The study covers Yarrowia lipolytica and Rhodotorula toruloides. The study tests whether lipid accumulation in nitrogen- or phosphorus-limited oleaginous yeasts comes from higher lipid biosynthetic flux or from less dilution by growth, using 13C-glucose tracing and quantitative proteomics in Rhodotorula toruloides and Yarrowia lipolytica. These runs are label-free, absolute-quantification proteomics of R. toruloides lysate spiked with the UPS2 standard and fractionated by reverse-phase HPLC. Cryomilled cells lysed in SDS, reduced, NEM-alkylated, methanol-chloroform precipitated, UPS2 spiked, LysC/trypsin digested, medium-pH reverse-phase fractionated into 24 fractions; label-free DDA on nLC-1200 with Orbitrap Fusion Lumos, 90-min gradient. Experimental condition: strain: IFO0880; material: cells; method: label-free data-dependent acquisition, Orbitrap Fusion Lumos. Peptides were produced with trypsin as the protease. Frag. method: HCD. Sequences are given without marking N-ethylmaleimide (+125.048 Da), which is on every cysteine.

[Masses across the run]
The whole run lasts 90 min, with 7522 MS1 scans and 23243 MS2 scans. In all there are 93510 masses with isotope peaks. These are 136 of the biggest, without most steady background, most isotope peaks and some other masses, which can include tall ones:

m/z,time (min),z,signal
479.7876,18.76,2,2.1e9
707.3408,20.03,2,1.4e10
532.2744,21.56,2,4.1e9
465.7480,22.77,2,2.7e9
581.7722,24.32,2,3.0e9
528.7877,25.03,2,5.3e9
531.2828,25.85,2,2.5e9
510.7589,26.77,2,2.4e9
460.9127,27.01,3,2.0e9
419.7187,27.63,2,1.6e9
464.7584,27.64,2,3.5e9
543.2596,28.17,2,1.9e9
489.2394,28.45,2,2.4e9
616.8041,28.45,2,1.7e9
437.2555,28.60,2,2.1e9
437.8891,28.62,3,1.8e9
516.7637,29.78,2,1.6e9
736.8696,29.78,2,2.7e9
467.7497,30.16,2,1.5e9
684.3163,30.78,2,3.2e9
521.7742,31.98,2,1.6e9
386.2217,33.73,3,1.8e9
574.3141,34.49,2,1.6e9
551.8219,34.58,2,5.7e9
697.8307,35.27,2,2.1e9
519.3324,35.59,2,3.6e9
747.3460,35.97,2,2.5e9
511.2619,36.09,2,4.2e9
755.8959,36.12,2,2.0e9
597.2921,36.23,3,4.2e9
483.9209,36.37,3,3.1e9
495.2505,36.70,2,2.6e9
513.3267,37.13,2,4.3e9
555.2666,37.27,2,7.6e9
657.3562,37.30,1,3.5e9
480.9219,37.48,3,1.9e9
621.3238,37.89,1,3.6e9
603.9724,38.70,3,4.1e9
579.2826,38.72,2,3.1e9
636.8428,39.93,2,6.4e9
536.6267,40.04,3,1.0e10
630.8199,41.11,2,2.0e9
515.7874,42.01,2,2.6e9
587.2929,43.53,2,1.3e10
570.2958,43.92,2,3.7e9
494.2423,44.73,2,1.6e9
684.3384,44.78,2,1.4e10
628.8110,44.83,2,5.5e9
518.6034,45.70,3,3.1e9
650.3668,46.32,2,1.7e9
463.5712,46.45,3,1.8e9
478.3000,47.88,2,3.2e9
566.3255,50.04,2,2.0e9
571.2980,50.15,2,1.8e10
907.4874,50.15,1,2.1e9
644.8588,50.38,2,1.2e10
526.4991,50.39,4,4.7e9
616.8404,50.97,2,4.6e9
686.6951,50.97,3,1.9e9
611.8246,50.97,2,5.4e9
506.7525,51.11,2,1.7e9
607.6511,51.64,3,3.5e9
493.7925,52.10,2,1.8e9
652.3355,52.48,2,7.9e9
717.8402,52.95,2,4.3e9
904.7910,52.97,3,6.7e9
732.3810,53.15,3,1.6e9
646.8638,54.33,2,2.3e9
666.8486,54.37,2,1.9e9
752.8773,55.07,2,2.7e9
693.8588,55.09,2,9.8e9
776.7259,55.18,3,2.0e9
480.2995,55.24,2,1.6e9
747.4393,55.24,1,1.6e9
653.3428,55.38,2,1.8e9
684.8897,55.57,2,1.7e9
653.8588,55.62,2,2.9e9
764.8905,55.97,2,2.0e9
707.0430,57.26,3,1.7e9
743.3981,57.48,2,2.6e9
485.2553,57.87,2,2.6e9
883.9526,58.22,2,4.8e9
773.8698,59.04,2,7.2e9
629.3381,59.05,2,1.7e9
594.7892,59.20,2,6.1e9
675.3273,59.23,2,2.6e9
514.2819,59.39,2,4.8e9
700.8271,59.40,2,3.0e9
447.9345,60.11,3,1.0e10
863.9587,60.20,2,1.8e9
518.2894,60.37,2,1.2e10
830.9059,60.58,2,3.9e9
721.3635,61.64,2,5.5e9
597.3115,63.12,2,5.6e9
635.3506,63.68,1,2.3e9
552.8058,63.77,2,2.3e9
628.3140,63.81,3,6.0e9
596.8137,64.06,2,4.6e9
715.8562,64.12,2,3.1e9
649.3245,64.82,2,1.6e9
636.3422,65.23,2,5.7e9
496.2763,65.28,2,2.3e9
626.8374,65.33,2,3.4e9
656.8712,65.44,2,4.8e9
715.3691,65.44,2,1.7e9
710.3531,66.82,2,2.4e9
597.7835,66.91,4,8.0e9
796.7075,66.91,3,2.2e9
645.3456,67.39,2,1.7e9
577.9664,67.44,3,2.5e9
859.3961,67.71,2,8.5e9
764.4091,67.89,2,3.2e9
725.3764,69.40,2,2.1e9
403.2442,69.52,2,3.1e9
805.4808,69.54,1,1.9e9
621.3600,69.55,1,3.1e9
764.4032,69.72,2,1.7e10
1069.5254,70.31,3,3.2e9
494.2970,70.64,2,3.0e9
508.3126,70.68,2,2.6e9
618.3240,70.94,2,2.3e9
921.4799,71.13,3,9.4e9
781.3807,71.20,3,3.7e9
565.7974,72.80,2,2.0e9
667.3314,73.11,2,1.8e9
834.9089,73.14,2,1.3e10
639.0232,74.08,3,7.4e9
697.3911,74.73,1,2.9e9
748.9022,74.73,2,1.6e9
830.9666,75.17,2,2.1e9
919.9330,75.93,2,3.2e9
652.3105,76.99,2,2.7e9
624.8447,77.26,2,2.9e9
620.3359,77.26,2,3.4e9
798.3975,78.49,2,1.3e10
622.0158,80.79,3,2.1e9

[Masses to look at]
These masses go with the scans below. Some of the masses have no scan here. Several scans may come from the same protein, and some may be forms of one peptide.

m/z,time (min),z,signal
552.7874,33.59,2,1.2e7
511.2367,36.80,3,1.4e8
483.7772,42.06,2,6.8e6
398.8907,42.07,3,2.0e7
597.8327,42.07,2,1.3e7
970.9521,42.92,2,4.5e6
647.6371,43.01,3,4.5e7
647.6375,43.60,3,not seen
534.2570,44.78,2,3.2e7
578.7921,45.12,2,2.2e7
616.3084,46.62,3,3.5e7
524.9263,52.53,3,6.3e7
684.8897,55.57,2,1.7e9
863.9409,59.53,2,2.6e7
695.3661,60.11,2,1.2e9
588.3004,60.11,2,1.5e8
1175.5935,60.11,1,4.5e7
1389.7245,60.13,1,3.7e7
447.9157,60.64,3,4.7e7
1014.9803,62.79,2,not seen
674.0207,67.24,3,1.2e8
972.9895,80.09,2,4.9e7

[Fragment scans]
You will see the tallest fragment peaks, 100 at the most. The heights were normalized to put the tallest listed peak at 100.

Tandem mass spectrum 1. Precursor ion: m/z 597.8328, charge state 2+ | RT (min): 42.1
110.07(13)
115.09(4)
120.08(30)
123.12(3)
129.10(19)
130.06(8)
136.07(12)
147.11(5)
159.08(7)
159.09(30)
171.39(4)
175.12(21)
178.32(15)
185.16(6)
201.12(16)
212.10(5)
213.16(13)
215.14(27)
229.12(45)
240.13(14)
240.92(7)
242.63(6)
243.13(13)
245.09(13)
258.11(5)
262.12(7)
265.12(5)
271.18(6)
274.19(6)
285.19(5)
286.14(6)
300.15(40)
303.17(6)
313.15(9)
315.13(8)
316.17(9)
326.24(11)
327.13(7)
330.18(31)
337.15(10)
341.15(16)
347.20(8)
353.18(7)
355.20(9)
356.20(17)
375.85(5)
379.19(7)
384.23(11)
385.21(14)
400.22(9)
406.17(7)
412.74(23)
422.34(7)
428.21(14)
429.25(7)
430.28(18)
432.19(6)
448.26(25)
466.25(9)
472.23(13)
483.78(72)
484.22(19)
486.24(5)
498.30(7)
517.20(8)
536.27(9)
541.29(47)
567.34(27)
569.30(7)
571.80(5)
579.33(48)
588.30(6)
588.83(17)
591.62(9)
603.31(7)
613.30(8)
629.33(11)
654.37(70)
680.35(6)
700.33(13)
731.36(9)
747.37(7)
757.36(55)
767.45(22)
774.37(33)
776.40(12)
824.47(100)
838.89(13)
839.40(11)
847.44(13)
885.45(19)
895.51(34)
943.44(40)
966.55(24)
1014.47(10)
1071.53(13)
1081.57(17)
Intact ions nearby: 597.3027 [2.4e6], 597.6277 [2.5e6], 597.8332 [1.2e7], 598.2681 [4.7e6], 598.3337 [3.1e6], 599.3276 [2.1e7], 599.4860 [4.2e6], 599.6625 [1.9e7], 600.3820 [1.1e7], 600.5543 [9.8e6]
What each peak is: 110.07 -> immonium H | 175.12 -> y1 | 201.12 -> a2 | 229.12 -> b2 | 258.11 -> internal DAA | 274.19 -> y2 | 300.15 -> b3 | 315.13 -> internal DAAG | 353.18 -> b4-H2O | 384.23 -> y7 2+ | 400.22 -> a5 | 412.74 -> y8 2+ | 428.21 -> b5 | 430.28 -> y4 | 448.26 -> y9 2+ | 483.78 -> y10 2+ | 541.29 -> b6 | 567.34 -> y5 | 588.83 -> prec-H2O 2+ | 654.37 -> y6 | 767.45 -> y7 | 824.47 -> y8 | 895.51 -> y9 | 966.55 -> y10 | 1081.57 -> y11
Putative peptide: LDAAGLSHGVVR
Reliability: 0.99
Protein: BY PROTMAP: gi|472581544|gb|EMS19278.1| integral membrane protein SYS1-like protein [Rhodosporidium toruloides NP11] gi|647397003|emb|CDR39770.1| RHTO0S04e09076g1_1 [Rhodosporidium toruloides] (FGENESH: predicted gene_1.366, A0A0K3C7P8)

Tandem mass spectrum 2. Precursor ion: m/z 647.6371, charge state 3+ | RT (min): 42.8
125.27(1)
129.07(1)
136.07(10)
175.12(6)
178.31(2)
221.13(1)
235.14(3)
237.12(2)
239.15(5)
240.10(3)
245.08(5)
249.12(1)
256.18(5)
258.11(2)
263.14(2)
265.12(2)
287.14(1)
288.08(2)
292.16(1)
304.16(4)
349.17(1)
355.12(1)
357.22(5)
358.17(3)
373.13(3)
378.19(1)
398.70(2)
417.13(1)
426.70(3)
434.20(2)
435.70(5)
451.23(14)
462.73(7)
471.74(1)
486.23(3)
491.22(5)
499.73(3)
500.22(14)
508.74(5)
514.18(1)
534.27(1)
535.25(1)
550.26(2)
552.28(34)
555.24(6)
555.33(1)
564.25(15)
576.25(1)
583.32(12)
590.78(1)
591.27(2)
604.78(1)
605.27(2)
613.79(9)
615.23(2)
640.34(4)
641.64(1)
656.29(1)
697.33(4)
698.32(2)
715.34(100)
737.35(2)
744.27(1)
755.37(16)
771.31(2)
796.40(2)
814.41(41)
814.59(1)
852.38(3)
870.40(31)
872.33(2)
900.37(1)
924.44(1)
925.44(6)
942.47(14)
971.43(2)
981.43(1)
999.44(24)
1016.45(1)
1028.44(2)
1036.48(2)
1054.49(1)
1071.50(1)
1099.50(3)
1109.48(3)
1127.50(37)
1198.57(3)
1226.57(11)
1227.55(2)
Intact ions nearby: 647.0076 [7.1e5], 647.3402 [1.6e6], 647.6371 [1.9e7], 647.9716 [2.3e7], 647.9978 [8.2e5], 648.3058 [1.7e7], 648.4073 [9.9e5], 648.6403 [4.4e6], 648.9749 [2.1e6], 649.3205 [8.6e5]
What each peak is: 136.07 -> immonium Y | 175.12 -> y1 | 221.13 -> internal TF-CO | 235.14 -> internal VY-CO | 237.12 -> internal YT-CO | 239.15 -> b2-NH3 | 240.10 -> internal EQ-H2O | 245.08 -> internal DE | 249.12 -> internal TF | 256.18 -> b2 | 258.11 -> internal EQ | 263.14 -> internal VY | 265.12 -> internal YT | 287.14 -> y2-NH3 | 288.08 -> internal GDD | 292.16 -> b5 2+ | 304.16 -> y2 | 349.17 -> y5-H2O 2+ | 355.12 -> internal DEQ-H2O | 357.22 -> b3 | 358.17 -> y5 2+ | 373.13 -> internal DEQ | 378.19 -> b7 2+ | 398.70 -> y6-H2O 2+ | 417.13 -> internal EGDD | 426.70 -> b8-H2O 2+ | 434.20 -> y3-NH3 | 435.70 -> b8 2+ | 451.23 -> y3 | 462.73 -> y7-H2O 2+ | 471.74 -> y7 2+ | 491.22 -> b9-H2O 2+ | 500.22 -> b9 2+ | 514.18 -> internal PEGDD | 534.27 -> y4-H2O | 535.25 -> y4-NH3 | 552.28 -> y4 | 555.24 -> b10-H2O 2+ | 555.33 -> a5 | 564.25 -> b10 2+ | 583.32 -> b5 | 604.78 -> b11-H2O 2+ | 605.27 -> b11-NH3 2+ | 613.79 -> b11 2+ | 640.34 -> b6 | 697.33 -> y5-H2O | 698.32 -> y5-NH3 | 715.34 -> y5 | 737.35 -> b7-H2O | 755.37 -> b7 | 796.40 -> y6-H2O | 814.41 -> y6 | 852.38 -> b8-H2O | 870.40 -> b8 | 925.44 -> y7-NH3 | 942.47 -> y7 | 981.43 -> b9-H2O | 999.44 -> b9 | 1054.49 -> y8-NH3 | 1071.50 -> y8 | 1099.50 -> a10 | 1109.48 -> b10-H2O | 1127.50 -> b10 | 1198.57 -> a11 | 1226.57 -> b11
Putative peptide: VRTPEGDDEQVYTFER
Reliability: 0.98
Protein: NAD dependent oxidoreductase (Rt10032_c08g3437, A0A511KGB8)

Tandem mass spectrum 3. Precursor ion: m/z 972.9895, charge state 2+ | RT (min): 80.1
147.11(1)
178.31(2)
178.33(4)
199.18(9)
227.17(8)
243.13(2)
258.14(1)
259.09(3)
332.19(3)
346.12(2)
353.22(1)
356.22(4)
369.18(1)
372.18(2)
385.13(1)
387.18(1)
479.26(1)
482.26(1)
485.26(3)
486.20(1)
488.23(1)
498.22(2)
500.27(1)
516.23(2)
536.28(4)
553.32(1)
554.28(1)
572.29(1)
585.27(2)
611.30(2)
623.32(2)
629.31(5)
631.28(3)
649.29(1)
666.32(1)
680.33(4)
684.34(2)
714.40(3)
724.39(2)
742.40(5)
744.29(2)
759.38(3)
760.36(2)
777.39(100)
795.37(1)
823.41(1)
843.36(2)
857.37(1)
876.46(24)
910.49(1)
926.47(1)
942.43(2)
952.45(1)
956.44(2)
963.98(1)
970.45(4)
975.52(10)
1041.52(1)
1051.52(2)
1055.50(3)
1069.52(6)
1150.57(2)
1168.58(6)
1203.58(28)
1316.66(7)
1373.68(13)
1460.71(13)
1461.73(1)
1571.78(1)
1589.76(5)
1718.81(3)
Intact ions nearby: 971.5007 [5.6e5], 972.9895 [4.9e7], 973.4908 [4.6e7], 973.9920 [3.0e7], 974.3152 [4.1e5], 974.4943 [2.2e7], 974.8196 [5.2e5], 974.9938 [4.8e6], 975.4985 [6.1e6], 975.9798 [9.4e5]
What each peak is: 147.11 -> y1 | 199.18 -> a2 | 227.17 -> b2 | 243.13 -> internal LE | 258.14 -> y2-NH3 | 259.09 -> internal EE | 332.19 -> y3 | 346.12 -> internal EES | 353.22 -> internal VVPG | 356.22 -> b3 | 372.18 -> internal LEE | 387.18 -> internal ESGL | 479.26 -> y4 | 485.26 -> b4 | 536.28 -> y5 | 554.28 -> b5-H2O | 572.29 -> b5 | 611.30 -> b6-H2O | 623.32 -> y6 | 629.31 -> b6 | 680.33 -> y7 | 714.40 -> a7 | 724.39 -> b7-H2O | 742.40 -> b7 | 759.38 -> y8-H2O | 760.36 -> y8-NH3 | 777.39 -> y8 | 795.37 -> y15 2+ | 876.46 -> y9 | 952.45 -> b8-H2O | 963.98 -> prec-H2O 2+ | 970.45 -> b8 | 975.52 -> y10 | 1041.52 -> a9 | 1051.52 -> b9-H2O | 1069.52 -> b9 | 1150.57 -> b10-H2O | 1168.58 -> b10 | 1203.58 -> y11 | 1316.66 -> y12 | 1373.68 -> y13 | 1460.71 -> y14 | 1589.76 -> y15 | 1718.81 -> y16
Putative peptide: LLEESGLCVVPGSGFGQK
Reliability: 0.99
Protein: Glutamate pyruvate transaminase (FGENESH: predicted gene_10.293, A0A0K3CM97)

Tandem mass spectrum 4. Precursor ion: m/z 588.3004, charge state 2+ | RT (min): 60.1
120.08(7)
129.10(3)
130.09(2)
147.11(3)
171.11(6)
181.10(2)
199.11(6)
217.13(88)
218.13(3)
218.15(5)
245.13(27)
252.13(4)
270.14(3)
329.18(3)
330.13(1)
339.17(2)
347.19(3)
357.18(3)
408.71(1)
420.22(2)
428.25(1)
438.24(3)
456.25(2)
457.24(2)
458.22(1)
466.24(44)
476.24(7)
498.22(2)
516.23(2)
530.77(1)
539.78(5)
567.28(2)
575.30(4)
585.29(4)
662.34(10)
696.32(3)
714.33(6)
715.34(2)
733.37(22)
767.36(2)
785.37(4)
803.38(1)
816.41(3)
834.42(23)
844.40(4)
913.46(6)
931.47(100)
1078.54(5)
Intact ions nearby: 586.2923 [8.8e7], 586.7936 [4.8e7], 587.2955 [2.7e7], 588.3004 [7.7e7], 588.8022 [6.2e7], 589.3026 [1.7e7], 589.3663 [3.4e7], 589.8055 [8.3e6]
What each peak is: 120.08 -> immonium F | 129.10 -> y1-H2O | 130.09 -> y1-NH3 | 147.11 -> y1 | 171.11 -> internal PT-CO | 181.10 -> internal PT-H2O | 199.11 -> internal PT | 217.13 -> a2 | 218.13 -> a2 13C | 218.15 -> y2 | 245.13 -> b2 | 252.13 -> internal PTA-H2O | 270.14 -> internal PTA | 329.18 -> y3-H2O | 330.13 -> internal EEA | 347.19 -> y3 | 357.18 -> internal PTAS | 408.71 -> y8-H2O 2+ | 456.25 -> internal PTASV | 457.24 -> y9-H2O 2+ | 458.22 -> y4-H2O | 466.24 -> y9 2+ | 476.24 -> y4 | 530.77 -> y10-H2O 2+ | 539.78 -> y10 2+ | 575.30 -> y5 | 585.29 -> internal PTASVE | 662.34 -> y6 | 733.37 -> y7 | 816.41 -> y8-H2O | 834.42 -> y8 | 913.46 -> y9-H2O | 931.47 -> y9 | 1078.54 -> y10
Putative peptide: PFPTASVEEAK
Reliability: 0.99
Protein: Large ribosomal subunit protein uL3m (FGENESH: predicted gene_7.26, A0A0K3CGX9)

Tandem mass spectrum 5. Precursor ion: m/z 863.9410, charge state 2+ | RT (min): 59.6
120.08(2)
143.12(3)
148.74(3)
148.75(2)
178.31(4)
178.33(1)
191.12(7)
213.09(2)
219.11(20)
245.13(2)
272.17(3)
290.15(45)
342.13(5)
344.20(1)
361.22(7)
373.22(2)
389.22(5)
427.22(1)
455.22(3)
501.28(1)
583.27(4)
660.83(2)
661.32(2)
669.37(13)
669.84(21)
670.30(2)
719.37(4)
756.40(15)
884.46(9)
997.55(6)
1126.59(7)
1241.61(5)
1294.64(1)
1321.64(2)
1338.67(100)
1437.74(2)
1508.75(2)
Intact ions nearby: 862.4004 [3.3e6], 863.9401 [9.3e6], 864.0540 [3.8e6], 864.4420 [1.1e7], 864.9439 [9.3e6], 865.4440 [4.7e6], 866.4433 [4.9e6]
What each peak is: 120.08 -> immonium F | 191.12 -> a2 | 213.09 -> internal PD | 219.11 -> b2 | 272.17 -> y2 | 290.15 -> b3 | 342.13 -> internal PDE | 361.22 -> a4 | 373.22 -> y3 | 389.22 -> b4 | 455.22 -> internal PDEL | 501.28 -> y4 | 583.27 -> internal PDELQ | 660.83 -> y12-H2O 2+ | 661.32 -> y12-NH3 2+ | 669.37 -> y6 | 669.84 -> y12 2+ | 719.37 -> y13 2+ | 756.40 -> y7 | 884.46 -> y8 | 997.55 -> y9 | 1126.59 -> y10 | 1241.61 -> y11 | 1321.64 -> y12-NH3 | 1338.67 -> y12 | 1437.74 -> y13
Putative peptide: AFAVPDELQSPAQTPR
Reliability: 0.99
Protein: BY PROTMAP: gi|472584261|gb|EMS21867.1| 2-hydroxyacid dehydrogenase [Rhodosporidium toruloides NP11] gi|647394413|emb|CDR35642.1| RHTO0S01e03906g1_1 [Rhodosporidium toruloides] (FGENESH: predicted gene_10.185, A0A0K3CLB6)

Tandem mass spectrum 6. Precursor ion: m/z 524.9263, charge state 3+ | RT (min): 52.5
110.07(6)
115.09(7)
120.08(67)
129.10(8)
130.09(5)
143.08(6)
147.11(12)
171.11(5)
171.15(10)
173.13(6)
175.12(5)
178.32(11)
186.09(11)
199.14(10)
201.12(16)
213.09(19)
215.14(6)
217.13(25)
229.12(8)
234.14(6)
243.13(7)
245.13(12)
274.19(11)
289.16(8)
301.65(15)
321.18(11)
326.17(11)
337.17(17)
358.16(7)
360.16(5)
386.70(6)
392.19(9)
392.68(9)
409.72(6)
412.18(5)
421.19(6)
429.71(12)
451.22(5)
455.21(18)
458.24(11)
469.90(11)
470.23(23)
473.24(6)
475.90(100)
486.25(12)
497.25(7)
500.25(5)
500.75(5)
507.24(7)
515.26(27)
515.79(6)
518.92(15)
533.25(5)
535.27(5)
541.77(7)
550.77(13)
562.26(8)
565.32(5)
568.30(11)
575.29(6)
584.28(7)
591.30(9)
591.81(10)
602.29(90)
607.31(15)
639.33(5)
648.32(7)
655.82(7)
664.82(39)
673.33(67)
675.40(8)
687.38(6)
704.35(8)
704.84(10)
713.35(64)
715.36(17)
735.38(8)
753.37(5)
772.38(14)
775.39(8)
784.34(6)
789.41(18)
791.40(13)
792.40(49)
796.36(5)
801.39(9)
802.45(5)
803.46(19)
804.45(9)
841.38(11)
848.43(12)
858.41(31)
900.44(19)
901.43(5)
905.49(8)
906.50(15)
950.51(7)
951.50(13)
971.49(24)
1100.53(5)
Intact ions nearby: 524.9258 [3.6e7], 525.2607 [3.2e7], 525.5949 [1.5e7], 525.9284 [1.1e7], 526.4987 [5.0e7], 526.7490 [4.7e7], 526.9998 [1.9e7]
What each peak is: 110.07 -> immonium H | 120.08 -> immonium F | 129.10 -> y1-H2O | 130.09 -> y1-NH3 | 147.11 -> y1 | 171.11 -> internal LG | 186.09 -> internal GQ | 201.12 -> internal DL-CO | 213.09 -> internal PD | 215.14 -> internal LE-CO | 217.13 -> a2 | 229.12 -> internal DL | 234.14 -> y2 | 243.13 -> internal LE | 245.13 -> b2 | 301.65 -> y6 2+ | 321.18 -> y3 | 326.17 -> internal PDL | 337.17 -> y7 2+ | 358.16 -> internal DLE | 360.16 -> b3 | 392.19 -> y8-H2O 2+ | 392.68 -> y8-NH3 2+ | 421.19 -> y9-NH3 2+ | 429.71 -> y9 2+ | 455.21 -> internal PDLE | 458.24 -> y4 | 473.24 -> b4 | 475.90 -> y14 3+ | 486.25 -> y10 2+ | 497.25 -> y5-H2O | 515.26 -> y5 | 518.92 -> prec-H2O 3+ | 541.77 -> y11-H2O 2+ | 550.77 -> y11 2+ | 568.30 -> internal PDLEL | 584.28 -> b5-H2O | 602.29 -> b5 | 607.31 -> y12 2+ | 655.82 -> y13-H2O 2+ | 664.82 -> y13 2+ | 673.33 -> y7 | 704.35 -> y14-H2O 2+ | 704.84 -> b14-H2O 2+ | 713.35 -> y14 2+ | 715.36 -> b6 | 772.38 -> b7 | 784.34 -> y8-NH3 | 801.39 -> y8 | 841.38 -> y9-NH3 | 858.41 -> y9 | 900.44 -> b8 | 971.49 -> b9 | 1100.53 -> y11
Putative peptide: FPDLELGQASGHSSK
Reliability: 0.99
Protein: BY PROTMAP: gi|472581544|gb|EMS19278.1| integral membrane protein SYS1-like protein [Rhodosporidium toruloides NP11] gi|647397003|emb|CDR39770.1| RHTO0S04e09076g1_1 [Rhodosporidium toruloides] (FGENESH: predicted gene_1.366, A0A0K3C7P8)

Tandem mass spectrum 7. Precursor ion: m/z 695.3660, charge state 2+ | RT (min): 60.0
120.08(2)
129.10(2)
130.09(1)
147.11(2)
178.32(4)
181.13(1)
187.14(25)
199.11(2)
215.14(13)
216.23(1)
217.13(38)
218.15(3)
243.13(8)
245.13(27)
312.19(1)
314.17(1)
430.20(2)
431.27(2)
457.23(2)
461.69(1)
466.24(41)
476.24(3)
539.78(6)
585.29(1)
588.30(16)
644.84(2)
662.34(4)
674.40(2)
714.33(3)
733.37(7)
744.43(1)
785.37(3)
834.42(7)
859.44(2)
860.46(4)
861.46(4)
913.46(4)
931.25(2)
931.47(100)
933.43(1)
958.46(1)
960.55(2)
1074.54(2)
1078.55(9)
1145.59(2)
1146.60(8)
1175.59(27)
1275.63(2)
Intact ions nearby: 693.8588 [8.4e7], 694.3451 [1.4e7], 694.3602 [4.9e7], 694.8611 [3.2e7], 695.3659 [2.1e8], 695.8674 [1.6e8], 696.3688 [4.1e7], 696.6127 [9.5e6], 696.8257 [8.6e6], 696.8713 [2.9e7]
Against scan 4, this peptide measures about 214.13 Da heavier. The two peak together, so the shorter may have broken off the longer in the ion source. Shared peaks include scan 4's y4, y6, y7, y8, y9, y9 2+, y10 and y10 2+.
What each peak is: 120.08 -> immonium F | 129.10 -> y1-H2O | 130.09 -> y1-NH3 | 147.11 -> y1 | 187.14 -> a2 | 199.11 -> internal PT | 215.14 -> b2 | 217.13 -> internal PF-CO | 218.15 -> y2 | 245.13 -> internal PF | 312.19 -> b3 | 457.23 -> y9-H2O 2+ | 466.24 -> y9 2+ | 476.24 -> y4 | 539.78 -> y10 2+ | 585.29 -> internal PTASVE | 588.30 -> y11 2+ | 644.84 -> y12 2+ | 662.34 -> y6 | 733.37 -> y7 | 834.42 -> y8 | 913.46 -> y9-H2O | 931.47 -> y9 | 1078.55 -> y10 | 1175.59 -> y11
Putative peptide: TLPFPTASVEEAK
Reliability: 0.99
Protein: Large ribosomal subunit protein uL3m (FGENESH: predicted gene_7.26, A0A0K3CGX9)

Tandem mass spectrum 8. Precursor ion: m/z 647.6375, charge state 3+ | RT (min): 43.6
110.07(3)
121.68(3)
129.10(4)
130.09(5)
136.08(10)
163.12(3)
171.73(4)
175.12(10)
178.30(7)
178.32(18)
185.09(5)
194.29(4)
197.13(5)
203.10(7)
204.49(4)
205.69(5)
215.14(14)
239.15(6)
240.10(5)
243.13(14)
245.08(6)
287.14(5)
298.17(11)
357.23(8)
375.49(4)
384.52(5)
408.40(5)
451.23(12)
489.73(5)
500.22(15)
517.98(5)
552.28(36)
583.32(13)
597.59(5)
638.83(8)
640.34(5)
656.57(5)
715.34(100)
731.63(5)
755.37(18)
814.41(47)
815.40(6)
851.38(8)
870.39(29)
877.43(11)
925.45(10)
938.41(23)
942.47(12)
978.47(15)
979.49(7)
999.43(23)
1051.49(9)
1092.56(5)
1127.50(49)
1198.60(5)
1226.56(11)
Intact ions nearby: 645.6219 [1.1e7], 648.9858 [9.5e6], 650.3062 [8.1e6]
Same precursor as scan 2. Recurring here: scan 2's b10, b11, y1, y3, y4, y5, y6 and y7.
What each peak is: 136.08 -> immonium Y | 175.12 -> y1 | 239.15 -> b2-NH3 | 245.08 -> internal DE | 287.14 -> y2-NH3 | 357.23 -> b3 | 451.23 -> y3 | 500.22 -> b9 2+ | 552.28 -> y4 | 583.32 -> b5 | 640.34 -> b6 | 715.34 -> y5 | 755.37 -> b7 | 814.41 -> y6 | 870.39 -> b8 | 942.47 -> y7 | 999.43 -> b9 | 1127.50 -> b10 | 1226.56 -> b11
Putative peptide: VRTPEGDDEQVYTFER
Reliability: 0.99
Protein: NAD dependent oxidoreductase (Rt10032_c08g3437, A0A511KGB8)

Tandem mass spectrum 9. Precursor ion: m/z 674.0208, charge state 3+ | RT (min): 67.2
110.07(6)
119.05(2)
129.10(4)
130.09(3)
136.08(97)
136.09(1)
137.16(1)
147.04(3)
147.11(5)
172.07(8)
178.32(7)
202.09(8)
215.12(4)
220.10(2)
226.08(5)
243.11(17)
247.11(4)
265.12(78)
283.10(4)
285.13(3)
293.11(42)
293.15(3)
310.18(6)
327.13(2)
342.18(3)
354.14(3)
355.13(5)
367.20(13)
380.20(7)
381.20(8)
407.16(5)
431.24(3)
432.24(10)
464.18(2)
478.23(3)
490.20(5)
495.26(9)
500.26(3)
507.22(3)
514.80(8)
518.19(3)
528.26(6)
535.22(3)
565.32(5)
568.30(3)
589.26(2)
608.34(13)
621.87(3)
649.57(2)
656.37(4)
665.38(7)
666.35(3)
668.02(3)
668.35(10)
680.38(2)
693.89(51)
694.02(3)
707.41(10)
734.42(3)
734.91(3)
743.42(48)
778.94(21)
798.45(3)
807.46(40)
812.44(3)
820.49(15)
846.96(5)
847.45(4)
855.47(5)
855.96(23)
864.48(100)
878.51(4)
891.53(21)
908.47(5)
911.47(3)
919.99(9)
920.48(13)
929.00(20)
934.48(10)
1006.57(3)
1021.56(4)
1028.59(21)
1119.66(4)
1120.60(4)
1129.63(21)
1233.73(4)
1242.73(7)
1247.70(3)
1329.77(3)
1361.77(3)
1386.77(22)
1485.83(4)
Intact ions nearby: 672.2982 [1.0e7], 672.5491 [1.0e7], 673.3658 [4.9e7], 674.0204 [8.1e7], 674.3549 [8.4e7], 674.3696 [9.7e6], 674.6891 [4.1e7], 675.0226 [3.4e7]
What each peak is: 110.07 -> immonium H | 129.10 -> y1-H2O | 130.09 -> y1-NH3 | 136.08 -> immonium Y | 147.11 -> y1 | 172.07 -> internal NG | 243.11 -> internal NGA | 265.12 -> a2 | 293.11 -> b2 | 293.15 -> y2-NH3 | 310.18 -> y2 | 342.18 -> internal NGAV | 367.20 -> y3 | 407.16 -> b3 | 464.18 -> b4 | 478.23 -> y4-NH3 | 495.26 -> y4 | 507.22 -> a5 | 514.80 -> y9 2+ | 518.19 -> b5-NH3 | 535.22 -> b5 | 565.32 -> y10 2+ | 608.34 -> y5 | 656.37 -> y12-H2O 2+ | 665.38 -> y12 2+ | 668.02 -> prec-H2O 3+ | 668.35 -> prec-NH3 3+ | 693.89 -> y13 2+ | 707.41 -> y6 | 734.42 -> y14-H2O 2+ | 734.91 -> y14-NH3 2+ | 743.42 -> y14 2+ | 778.94 -> y15 2+ | 798.45 -> y16-H2O 2+ | 807.46 -> y16 2+ | 820.49 -> y7 | 855.47 -> y17-H2O 2+ | 855.96 -> y17-NH3 2+ | 864.48 -> y17 2+ | 891.53 -> y8 | 919.99 -> y18-H2O 2+ | 920.48 -> y18-NH3 2+ | 929.00 -> y18 2+ | 1028.59 -> y9 | 1129.63 -> y10 | 1242.73 -> y11 | 1386.77 -> y13
Putative peptide: YENGAVGSLTHALVLQGYK
Reliability: 0.99
Protein: NAD dependent oxidoreductase (Rt10032_c08g3437, A0A511KGB8)

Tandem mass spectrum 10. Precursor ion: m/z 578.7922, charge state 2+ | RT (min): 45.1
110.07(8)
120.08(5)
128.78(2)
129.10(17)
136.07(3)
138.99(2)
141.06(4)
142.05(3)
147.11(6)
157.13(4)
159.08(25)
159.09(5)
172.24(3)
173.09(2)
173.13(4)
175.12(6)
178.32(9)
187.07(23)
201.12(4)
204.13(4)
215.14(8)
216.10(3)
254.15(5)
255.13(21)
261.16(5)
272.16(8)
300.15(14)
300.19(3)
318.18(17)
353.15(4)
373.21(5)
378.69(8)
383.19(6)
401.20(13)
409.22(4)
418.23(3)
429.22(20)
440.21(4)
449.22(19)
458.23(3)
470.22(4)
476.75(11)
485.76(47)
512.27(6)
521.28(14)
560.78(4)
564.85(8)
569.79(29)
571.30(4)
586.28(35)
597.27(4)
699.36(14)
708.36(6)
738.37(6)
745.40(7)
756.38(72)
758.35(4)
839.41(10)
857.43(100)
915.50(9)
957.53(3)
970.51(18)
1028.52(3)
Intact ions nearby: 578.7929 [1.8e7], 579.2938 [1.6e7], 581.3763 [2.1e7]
What each peak is: 110.07 -> immonium H | 129.10 -> y1-H2O | 147.11 -> y1 | 159.08 -> a2 | 187.07 -> b2 | 204.13 -> y2 | 215.14 -> internal LT | 261.16 -> y3 | 272.16 -> a3 | 300.15 -> b3 | 318.18 -> y4 | 373.21 -> a4 | 378.69 -> y8 2+ | 383.19 -> b4-H2O | 401.20 -> b4 | 409.22 -> internal TGLH | 429.22 -> y9 2+ | 440.21 -> b5-H2O | 449.22 -> y5 | 458.23 -> b5 | 476.75 -> y10-H2O 2+ | 485.76 -> y10 2+ | 512.27 -> y11-H2O 2+ | 521.28 -> y11 2+ | 569.79 -> prec-H2O 2+ | 571.30 -> b6 | 586.28 -> y6 | 699.36 -> y7 | 708.36 -> b7 | 756.38 -> y8 | 839.41 -> b8 | 857.43 -> y9 | 970.51 -> y10
Putative peptide: N[+0.9840]ALTGLHMGGGK
Reliability: 0.99
Protein: Glutamate dehydrogenase (AAT19DRAFT_12248, A0A2T0AFQ8)

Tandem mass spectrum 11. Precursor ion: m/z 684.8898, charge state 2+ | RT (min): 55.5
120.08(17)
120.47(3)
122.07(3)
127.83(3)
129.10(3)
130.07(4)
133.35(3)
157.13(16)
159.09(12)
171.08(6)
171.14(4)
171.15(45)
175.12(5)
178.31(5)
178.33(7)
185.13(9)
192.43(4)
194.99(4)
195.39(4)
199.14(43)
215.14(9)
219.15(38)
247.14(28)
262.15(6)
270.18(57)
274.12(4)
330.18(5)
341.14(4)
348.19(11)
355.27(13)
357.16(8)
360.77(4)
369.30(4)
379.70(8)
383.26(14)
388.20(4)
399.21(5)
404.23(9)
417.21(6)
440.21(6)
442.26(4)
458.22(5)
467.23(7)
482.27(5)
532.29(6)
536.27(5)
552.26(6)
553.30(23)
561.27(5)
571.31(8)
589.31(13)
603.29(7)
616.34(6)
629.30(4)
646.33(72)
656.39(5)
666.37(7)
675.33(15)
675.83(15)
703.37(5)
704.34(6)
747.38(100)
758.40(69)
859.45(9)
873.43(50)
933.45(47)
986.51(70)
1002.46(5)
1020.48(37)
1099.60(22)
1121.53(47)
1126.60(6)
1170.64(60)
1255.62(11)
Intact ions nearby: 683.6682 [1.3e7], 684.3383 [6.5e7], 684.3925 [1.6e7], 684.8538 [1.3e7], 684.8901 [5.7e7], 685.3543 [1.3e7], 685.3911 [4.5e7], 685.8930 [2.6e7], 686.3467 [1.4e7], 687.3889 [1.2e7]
What each peak is: 129.10 -> y1-H2O | 171.15 -> a2 | 199.14 -> b2 | 270.18 -> b3 | 341.14 -> internal PNE | 355.27 -> a4 | 379.70 -> y7 2+ | 383.26 -> b4 | 440.21 -> internal IDPN | 758.40 -> y7 | 873.43 -> y8 | 986.51 -> y9 | 1099.60 -> y10 | 1170.64 -> y11
Putative peptide: VVAIIDPNETVAK
Reliability: 0.90
Protein: NAD dependent oxidoreductase (Rt10032_c08g3437, A0A511KGB8)
Likely also present: VFTSWTGGGAAASR (2+), giving 175.12 -> y1 | 247.14 -> b2 | 262.15 -> y2 | 348.19 -> b3 | 404.23 -> y4 | 532.29 -> y6 | 589.31 -> y7 | 646.33 -> y8 | 747.38 -> y9 | 933.45 -> y10 | 1020.48 -> y11 | 1121.53 -> y12

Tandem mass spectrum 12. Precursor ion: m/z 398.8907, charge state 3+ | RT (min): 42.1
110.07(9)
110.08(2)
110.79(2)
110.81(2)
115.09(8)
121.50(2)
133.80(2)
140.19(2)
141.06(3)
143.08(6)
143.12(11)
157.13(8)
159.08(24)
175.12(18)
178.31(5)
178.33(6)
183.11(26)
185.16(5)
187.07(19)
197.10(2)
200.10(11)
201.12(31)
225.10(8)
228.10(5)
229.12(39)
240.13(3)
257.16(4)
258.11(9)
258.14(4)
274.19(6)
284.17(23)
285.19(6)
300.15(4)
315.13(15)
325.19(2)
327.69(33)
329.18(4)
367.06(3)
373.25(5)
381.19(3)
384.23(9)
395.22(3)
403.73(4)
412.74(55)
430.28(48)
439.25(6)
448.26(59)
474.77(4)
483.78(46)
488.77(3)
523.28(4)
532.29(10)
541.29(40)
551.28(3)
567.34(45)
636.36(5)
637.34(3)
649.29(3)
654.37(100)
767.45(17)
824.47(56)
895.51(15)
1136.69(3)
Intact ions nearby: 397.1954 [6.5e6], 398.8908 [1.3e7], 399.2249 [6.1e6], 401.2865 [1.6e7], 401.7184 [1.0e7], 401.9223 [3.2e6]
Same neutral mass as scan 1, in a different charge state and at about the same time. Shared peaks include scan 1's y6, y7, y7 2+, y8, y8 2+, y9, y9 2+ and y10 2+.
What each peak is: 110.07 -> immonium H | 115.09 -> internal AA-CO | 143.08 -> internal AA | 159.08 -> internal DA-CO | 175.12 -> y1 | 187.07 -> internal DA | 197.10 -> internal SH-CO | 200.10 -> internal AAG | 201.12 -> a2 | 225.10 -> internal SH | 229.12 -> b2 | 257.16 -> y2-NH3 | 258.11 -> internal DAA | 274.19 -> y2 | 284.17 -> y5 2+ | 300.15 -> b3 | 315.13 -> internal DAAG | 327.69 -> y6 2+ | 329.18 -> internal AGLS | 373.25 -> y3 | 381.19 -> internal SHGV | 384.23 -> y7 2+ | 403.73 -> y8-H2O 2+ | 412.74 -> y8 2+ | 430.28 -> y4 | 439.25 -> y9-H2O 2+ | 448.26 -> y9 2+ | 474.77 -> y10-H2O 2+ | 483.78 -> y10 2+ | 523.28 -> b6-H2O | 532.29 -> y11-H2O 2+ | 541.29 -> b6 | 567.34 -> y5 | 636.36 -> y6-H2O | 637.34 -> y6-NH3 | 654.37 -> y6 | 767.45 -> y7 | 824.47 -> y8 | 895.51 -> y9
Putative peptide: LDAAGLSHGVVR
Reliability: 0.99
Protein: BY PROTMAP: gi|472581544|gb|EMS19278.1| integral membrane protein SYS1-like protein [Rhodosporidium toruloides NP11] gi|647397003|emb|CDR39770.1| RHTO0S04e09076g1_1 [Rhodosporidium toruloides] (FGENESH: predicted gene_1.366, A0A0K3C7P8)

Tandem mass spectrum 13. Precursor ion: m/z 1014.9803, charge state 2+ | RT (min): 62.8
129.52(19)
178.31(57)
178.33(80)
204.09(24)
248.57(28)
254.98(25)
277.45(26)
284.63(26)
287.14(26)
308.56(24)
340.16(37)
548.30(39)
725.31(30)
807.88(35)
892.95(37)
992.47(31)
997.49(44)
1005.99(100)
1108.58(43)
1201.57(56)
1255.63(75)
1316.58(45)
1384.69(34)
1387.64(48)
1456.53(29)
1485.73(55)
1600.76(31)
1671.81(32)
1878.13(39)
What each peak is: 287.14 -> b4 | 340.16 -> b5-H2O | 548.30 -> y5 | 1005.99 -> prec-H2O 2+ | 1108.58 -> y10 | 1255.63 -> y11 | 1384.69 -> y12 | 1485.73 -> y13 | 1600.76 -> y14 | 1671.81 -> y15
Putative peptide: GAGTAADTEFTTNMISSNIK
Reliability: 0.90
Protein: proteasome endopeptidase complex (AAT19DRAFT_16728, A0A2T0A456)

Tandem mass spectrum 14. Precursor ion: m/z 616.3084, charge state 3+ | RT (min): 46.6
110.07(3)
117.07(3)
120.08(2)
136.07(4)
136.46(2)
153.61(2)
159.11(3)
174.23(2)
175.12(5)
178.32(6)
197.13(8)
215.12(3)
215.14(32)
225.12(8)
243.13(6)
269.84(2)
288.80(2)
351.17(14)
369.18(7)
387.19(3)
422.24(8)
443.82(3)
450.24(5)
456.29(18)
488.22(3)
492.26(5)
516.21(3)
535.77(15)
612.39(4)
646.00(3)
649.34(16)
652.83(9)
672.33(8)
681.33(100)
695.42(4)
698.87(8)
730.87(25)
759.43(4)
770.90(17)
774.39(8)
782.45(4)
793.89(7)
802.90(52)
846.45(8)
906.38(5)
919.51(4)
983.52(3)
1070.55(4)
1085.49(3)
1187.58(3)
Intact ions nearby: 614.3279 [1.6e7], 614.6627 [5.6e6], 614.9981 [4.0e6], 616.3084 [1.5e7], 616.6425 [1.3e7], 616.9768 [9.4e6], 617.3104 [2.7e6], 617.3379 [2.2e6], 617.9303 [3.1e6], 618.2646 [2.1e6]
What each peak is: 110.07 -> immonium H | 136.07 -> immonium Y | 175.12 -> y1 | 197.13 -> internal VP | 215.14 -> a2 | 225.12 -> b2-H2O | 243.13 -> b2 | 369.18 -> b4-H2O | 387.19 -> b4 | 456.29 -> y4 | 492.26 -> y9 2+ | 535.77 -> y10 2+ | 612.39 -> y6 | 649.34 -> y13-CH4SO 2+ | 652.83 -> y12 2+ | 672.33 -> y13-H2O 2+ | 681.33 -> y13 2+ | 695.42 -> y7-CH4SO | 698.87 -> y14-CH4SO 2+ | 730.87 -> y14 2+ | 759.43 -> y7 | 770.90 -> y16-CH4SO 2+ | 774.39 -> y15 2+ | 782.45 -> y8-CH4SO | 793.89 -> y16-H2O 2+ | 802.90 -> y16 2+ | 846.45 -> y8 | 919.51 -> y9-CH4SO | 983.52 -> y9 | 1070.55 -> y10
Putative peptide: EIGSVGAYSHSM[+15.9949]GVPAIR
Reliability: 0.99
Protein: Glutamate pyruvate transaminase (FGENESH: predicted gene_10.293, A0A0K3CM97)

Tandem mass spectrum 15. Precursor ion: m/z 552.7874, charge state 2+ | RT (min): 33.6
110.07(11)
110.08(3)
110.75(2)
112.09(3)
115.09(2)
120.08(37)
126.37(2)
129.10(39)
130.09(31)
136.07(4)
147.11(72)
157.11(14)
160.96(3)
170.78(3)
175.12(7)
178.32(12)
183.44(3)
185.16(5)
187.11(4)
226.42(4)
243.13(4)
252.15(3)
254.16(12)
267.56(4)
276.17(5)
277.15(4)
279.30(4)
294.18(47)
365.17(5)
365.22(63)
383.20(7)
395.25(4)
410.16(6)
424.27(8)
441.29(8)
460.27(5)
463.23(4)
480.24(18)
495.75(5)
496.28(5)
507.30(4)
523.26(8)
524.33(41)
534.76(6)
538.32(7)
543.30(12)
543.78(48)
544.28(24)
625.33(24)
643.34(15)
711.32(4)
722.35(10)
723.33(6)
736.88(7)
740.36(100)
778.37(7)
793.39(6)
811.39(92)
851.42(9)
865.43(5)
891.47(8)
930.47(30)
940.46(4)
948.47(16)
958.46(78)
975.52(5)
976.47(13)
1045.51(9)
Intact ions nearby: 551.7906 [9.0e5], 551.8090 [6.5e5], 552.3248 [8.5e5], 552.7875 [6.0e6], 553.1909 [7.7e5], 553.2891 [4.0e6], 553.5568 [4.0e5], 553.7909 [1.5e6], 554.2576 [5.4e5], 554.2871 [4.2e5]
What each peak is: 112.09 -> immonium R-NH3 | 120.08 -> immonium F | 129.10 -> y1-H2O | 130.09 -> y1-NH3 | 147.11 -> y1 | 243.13 -> internal EL | 254.16 -> b2 | 276.17 -> y2-H2O | 277.15 -> y2-NH3 | 294.18 -> y2 | 365.22 -> y3 | 383.20 -> b3 | 480.24 -> y4 | 496.28 -> b4 | 543.78 -> prec-H2O 2+ | 544.28 -> prec-NH3 2+ | 625.33 -> b5 | 723.33 -> b6-NH3 | 740.36 -> b6 | 811.39 -> b7 | 930.47 -> a8 | 948.47 -> y8 | 958.46 -> b8
Putative peptide: RPELEN[+0.9840]AFK
Reliability: 0.99
Protein: Glutamate dehydrogenase (AAT19DRAFT_12248, A0A2T0AFQ8)

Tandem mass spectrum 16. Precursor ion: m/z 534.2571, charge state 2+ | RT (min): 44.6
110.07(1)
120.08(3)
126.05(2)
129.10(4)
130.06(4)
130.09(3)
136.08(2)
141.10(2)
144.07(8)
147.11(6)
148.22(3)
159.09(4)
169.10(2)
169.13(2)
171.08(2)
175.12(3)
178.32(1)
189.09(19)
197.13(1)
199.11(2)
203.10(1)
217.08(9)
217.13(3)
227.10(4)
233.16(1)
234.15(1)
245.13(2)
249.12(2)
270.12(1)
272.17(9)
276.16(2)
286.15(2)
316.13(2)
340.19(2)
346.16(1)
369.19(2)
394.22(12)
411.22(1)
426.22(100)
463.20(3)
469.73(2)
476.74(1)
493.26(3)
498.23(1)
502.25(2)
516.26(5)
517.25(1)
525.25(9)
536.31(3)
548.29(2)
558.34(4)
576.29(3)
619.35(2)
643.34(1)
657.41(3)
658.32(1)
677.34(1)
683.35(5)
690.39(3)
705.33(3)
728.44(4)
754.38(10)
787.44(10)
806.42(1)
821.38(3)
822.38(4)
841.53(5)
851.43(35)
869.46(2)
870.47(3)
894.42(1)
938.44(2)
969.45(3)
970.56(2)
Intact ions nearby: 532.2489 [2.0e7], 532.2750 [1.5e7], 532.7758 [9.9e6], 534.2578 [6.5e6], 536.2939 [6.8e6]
What each peak is: 120.08 -> immonium F | 129.10 -> y1-H2O | 130.09 -> y1-NH3 | 141.10 -> internal PA-CO | 147.11 -> y1 | 169.10 -> internal PA | 189.09 -> a2 | 199.11 -> internal TP | 217.08 -> b2 | 276.16 -> y2 | 316.13 -> internal PAM[+15.9949] | 394.22 -> y7-CH4SO 2+ | 426.22 -> y7 2+ | 463.20 -> internal PAM[+15.9949]F | 476.74 -> y8 2+ | 525.25 -> prec-H2O 2+ | 536.31 -> y4 | 576.29 -> internal PAM[+15.9949]FI | 619.35 -> y5-CH4SO | 683.35 -> y5 | 690.39 -> y6-CH4SO | 705.33 -> internal PAM[+15.9949]FIE | 754.38 -> y6 | 787.44 -> y7-CH4SO | 851.43 -> y7
Putative peptide: DTPAM[+15.9949]FIEK
Reliability: 0.99
Protein: NAD dependent oxidoreductase (Rt10032_c08g3437, A0A511KGB8)

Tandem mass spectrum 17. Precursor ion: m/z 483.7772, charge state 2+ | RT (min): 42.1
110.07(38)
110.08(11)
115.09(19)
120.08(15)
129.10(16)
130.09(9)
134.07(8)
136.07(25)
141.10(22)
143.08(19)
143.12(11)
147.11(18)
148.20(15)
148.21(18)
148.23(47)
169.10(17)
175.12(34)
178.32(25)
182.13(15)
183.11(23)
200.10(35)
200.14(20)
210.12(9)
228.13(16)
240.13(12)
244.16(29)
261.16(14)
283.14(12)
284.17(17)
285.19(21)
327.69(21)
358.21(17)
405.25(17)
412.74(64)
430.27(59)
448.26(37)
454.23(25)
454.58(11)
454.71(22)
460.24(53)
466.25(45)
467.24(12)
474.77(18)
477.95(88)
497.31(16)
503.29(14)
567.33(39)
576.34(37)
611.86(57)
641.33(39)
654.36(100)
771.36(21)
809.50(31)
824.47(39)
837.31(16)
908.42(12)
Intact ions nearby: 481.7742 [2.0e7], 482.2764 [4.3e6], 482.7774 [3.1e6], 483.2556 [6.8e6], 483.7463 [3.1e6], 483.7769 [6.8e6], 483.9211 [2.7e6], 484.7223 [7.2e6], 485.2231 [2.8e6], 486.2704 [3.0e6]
Relative to scan 12, this peptide measures about 228.11 Da lighter. The two peak together, so the shorter may have broken off the longer in the ion source. Recurring here: that scan's y4, y5, y5 2+, y6, y6 2+, y8, y8 2+ and y9 2+.
What each peak is: 110.07 -> immonium H | 115.09 -> a2 | 143.08 -> b2 | 175.12 -> y1 | 200.10 -> b3 | 284.17 -> y5 2+ | 327.69 -> y6 2+ | 412.74 -> y8 2+ | 430.27 -> y4 | 448.26 -> y9 2+ | 474.77 -> prec-H2O 2+ | 567.33 -> y5 | 654.36 -> y6 | 824.47 -> y8
Putative peptide: AAGLSHGVVR
Reliability: 0.99
Protein: BY PROTMAP: gi|472581544|gb|EMS19278.1| integral membrane protein SYS1-like protein [Rhodosporidium toruloides NP11] gi|647397003|emb|CDR39770.1| RHTO0S04e09076g1_1 [Rhodosporidium toruloides] (FGENESH: predicted gene_1.366, A0A0K3C7P8)

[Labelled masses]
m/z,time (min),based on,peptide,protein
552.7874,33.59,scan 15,RPELEN[+0.9840]AFK,Glutamate dehydrogenase (A0A2T0AFQ8)
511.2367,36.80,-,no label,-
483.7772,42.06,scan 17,AAGLSHGVVR,BY PROTMAP: gi|472581544|gb|EMS19278.1| integral membrane protein SYS1-like protein [Rhodosporidium toruloides NP11] gi|647397003|emb|CDR39770.1| RHTO0S04e09076g1_1 [Rhodosporidium toruloides] (A0A0K3C7P8)
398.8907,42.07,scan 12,LDAAGLSHGVVR,BY PROTMAP: gi|472581544|gb|EMS19278.1| integral membrane protein SYS1-like protein [Rhodosporidium toruloides NP11] gi|647397003|emb|CDR39770.1| RHTO0S04e09076g1_1 [Rhodosporidium toruloides] (A0A0K3C7P8)
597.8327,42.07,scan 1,LDAAGLSHGVVR,BY PROTMAP: gi|472581544|gb|EMS19278.1| integral membrane protein SYS1-like protein [Rhodosporidium toruloides NP11] gi|647397003|emb|CDR39770.1| RHTO0S04e09076g1_1 [Rhodosporidium toruloides] (A0A0K3C7P8)
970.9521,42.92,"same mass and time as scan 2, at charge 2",VRTPEGDDEQVYTFER,NAD dependent oxidoreductase (A0A511KGB8)
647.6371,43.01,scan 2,VRTPEGDDEQVYTFER,NAD dependent oxidoreductase (A0A511KGB8)
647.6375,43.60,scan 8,VRTPEGDDEQVYTFER,NAD dependent oxidoreductase (A0A511KGB8)
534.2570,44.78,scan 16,DTPAM[+15.9949]FIEK,NAD dependent oxidoreductase (A0A511KGB8)
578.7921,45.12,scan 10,N[+0.9840]ALTGLHMGGGK,Glutamate dehydrogenase (A0A2T0AFQ8)
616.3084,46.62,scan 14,EIGSVGAYSHSM[+15.9949]GVPAIR,Glutamate pyruvate transaminase (A0A0K3CM97)
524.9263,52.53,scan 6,FPDLELGQASGHSSK,BY PROTMAP: gi|472581544|gb|EMS19278.1| integral membrane protein SYS1-like protein [Rhodosporidium toruloides NP11] gi|647397003|emb|CDR39770.1| RHTO0S04e09076g1_1 [Rhodosporidium toruloides] (A0A0K3C7P8)
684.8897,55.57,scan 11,VVAIIDPNETVAK,NAD dependent oxidoreductase (A0A511KGB8)
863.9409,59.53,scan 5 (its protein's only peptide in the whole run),AFAVPDELQSPAQTPR,BY PROTMAP: gi|472584261|gb|EMS21867.1| 2-hydroxyacid dehydrogenase [Rhodosporidium toruloides NP11] gi|647394413|emb|CDR35642.1| RHTO0S01e03906g1_1 [Rhodosporidium toruloides] (A0A0K3CLB6) (rests on one peptide)
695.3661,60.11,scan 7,TLPFPTASVEEAK,Large ribosomal subunit protein uL3m (A0A0K3CGX9)
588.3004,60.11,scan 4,PFPTASVEEAK,Large ribosomal subunit protein uL3m (A0A0K3CGX9)
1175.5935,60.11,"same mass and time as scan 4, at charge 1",PFPTASVEEAK,Large ribosomal subunit protein uL3m (A0A0K3CGX9)
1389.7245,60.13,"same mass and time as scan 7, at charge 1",TLPFPTASVEEAK,Large ribosomal subunit protein uL3m (A0A0K3CGX9)
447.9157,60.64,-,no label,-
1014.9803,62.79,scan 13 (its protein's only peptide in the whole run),GAGTAADTEFTTNMISSNIK,proteasome endopeptidase complex (A0A2T0A456) (rests on one peptide)
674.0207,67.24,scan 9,YENGAVGSLTHALVLQGYK,NAD dependent oxidoreductase (A0A511KGB8)
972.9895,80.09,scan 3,LLEESGLCVVPGSGFGQK,Glutamate pyruvate transaminase (A0A0K3CM97)

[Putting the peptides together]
- Scans 1, 6, 12 and 17: 3 peptides of BY PROTMAP: gi|472581544|gb|EMS19278.1| integral membrane protein SYS1-like protein [Rhodosporidium toruloides NP11] gi|647397003|emb|CDR39770.1| RHTO0S04e09076g1_1 [Rhodosporidium toruloides] (FGENESH: predicted gene_1.366, A0A0K3C7P8). These scans cover residues 130-141 and 252-266 of its 281 residues.
- Scans 2, 8, 9, 11 and 16: 4 peptides of NAD dependent oxidoreductase (Rt10032_c08g3437, A0A511KGB8). These scans cover residues 77-89, 158-166, 308-326 and 353-368 of its 439 residues.
- Scans 3 and 14: 2 peptides of Glutamate pyruvate transaminase (FGENESH: predicted gene_10.293, A0A0K3CM97). These scans cover residues 156-173 and 480-497 of its 531 residues.
- Scans 4 and 7: 2 peptides of Large ribosomal subunit protein uL3m (FGENESH: predicted gene_7.26, A0A0K3CGX9). These scans cover residues 301-313 of its 326 residues.
- Scans 10 and 15: 2 peptides of Glutamate dehydrogenase (AAT19DRAFT_12248, A0A2T0AFQ8). These scans cover residues 32-40 and 98-109 of its 444 residues.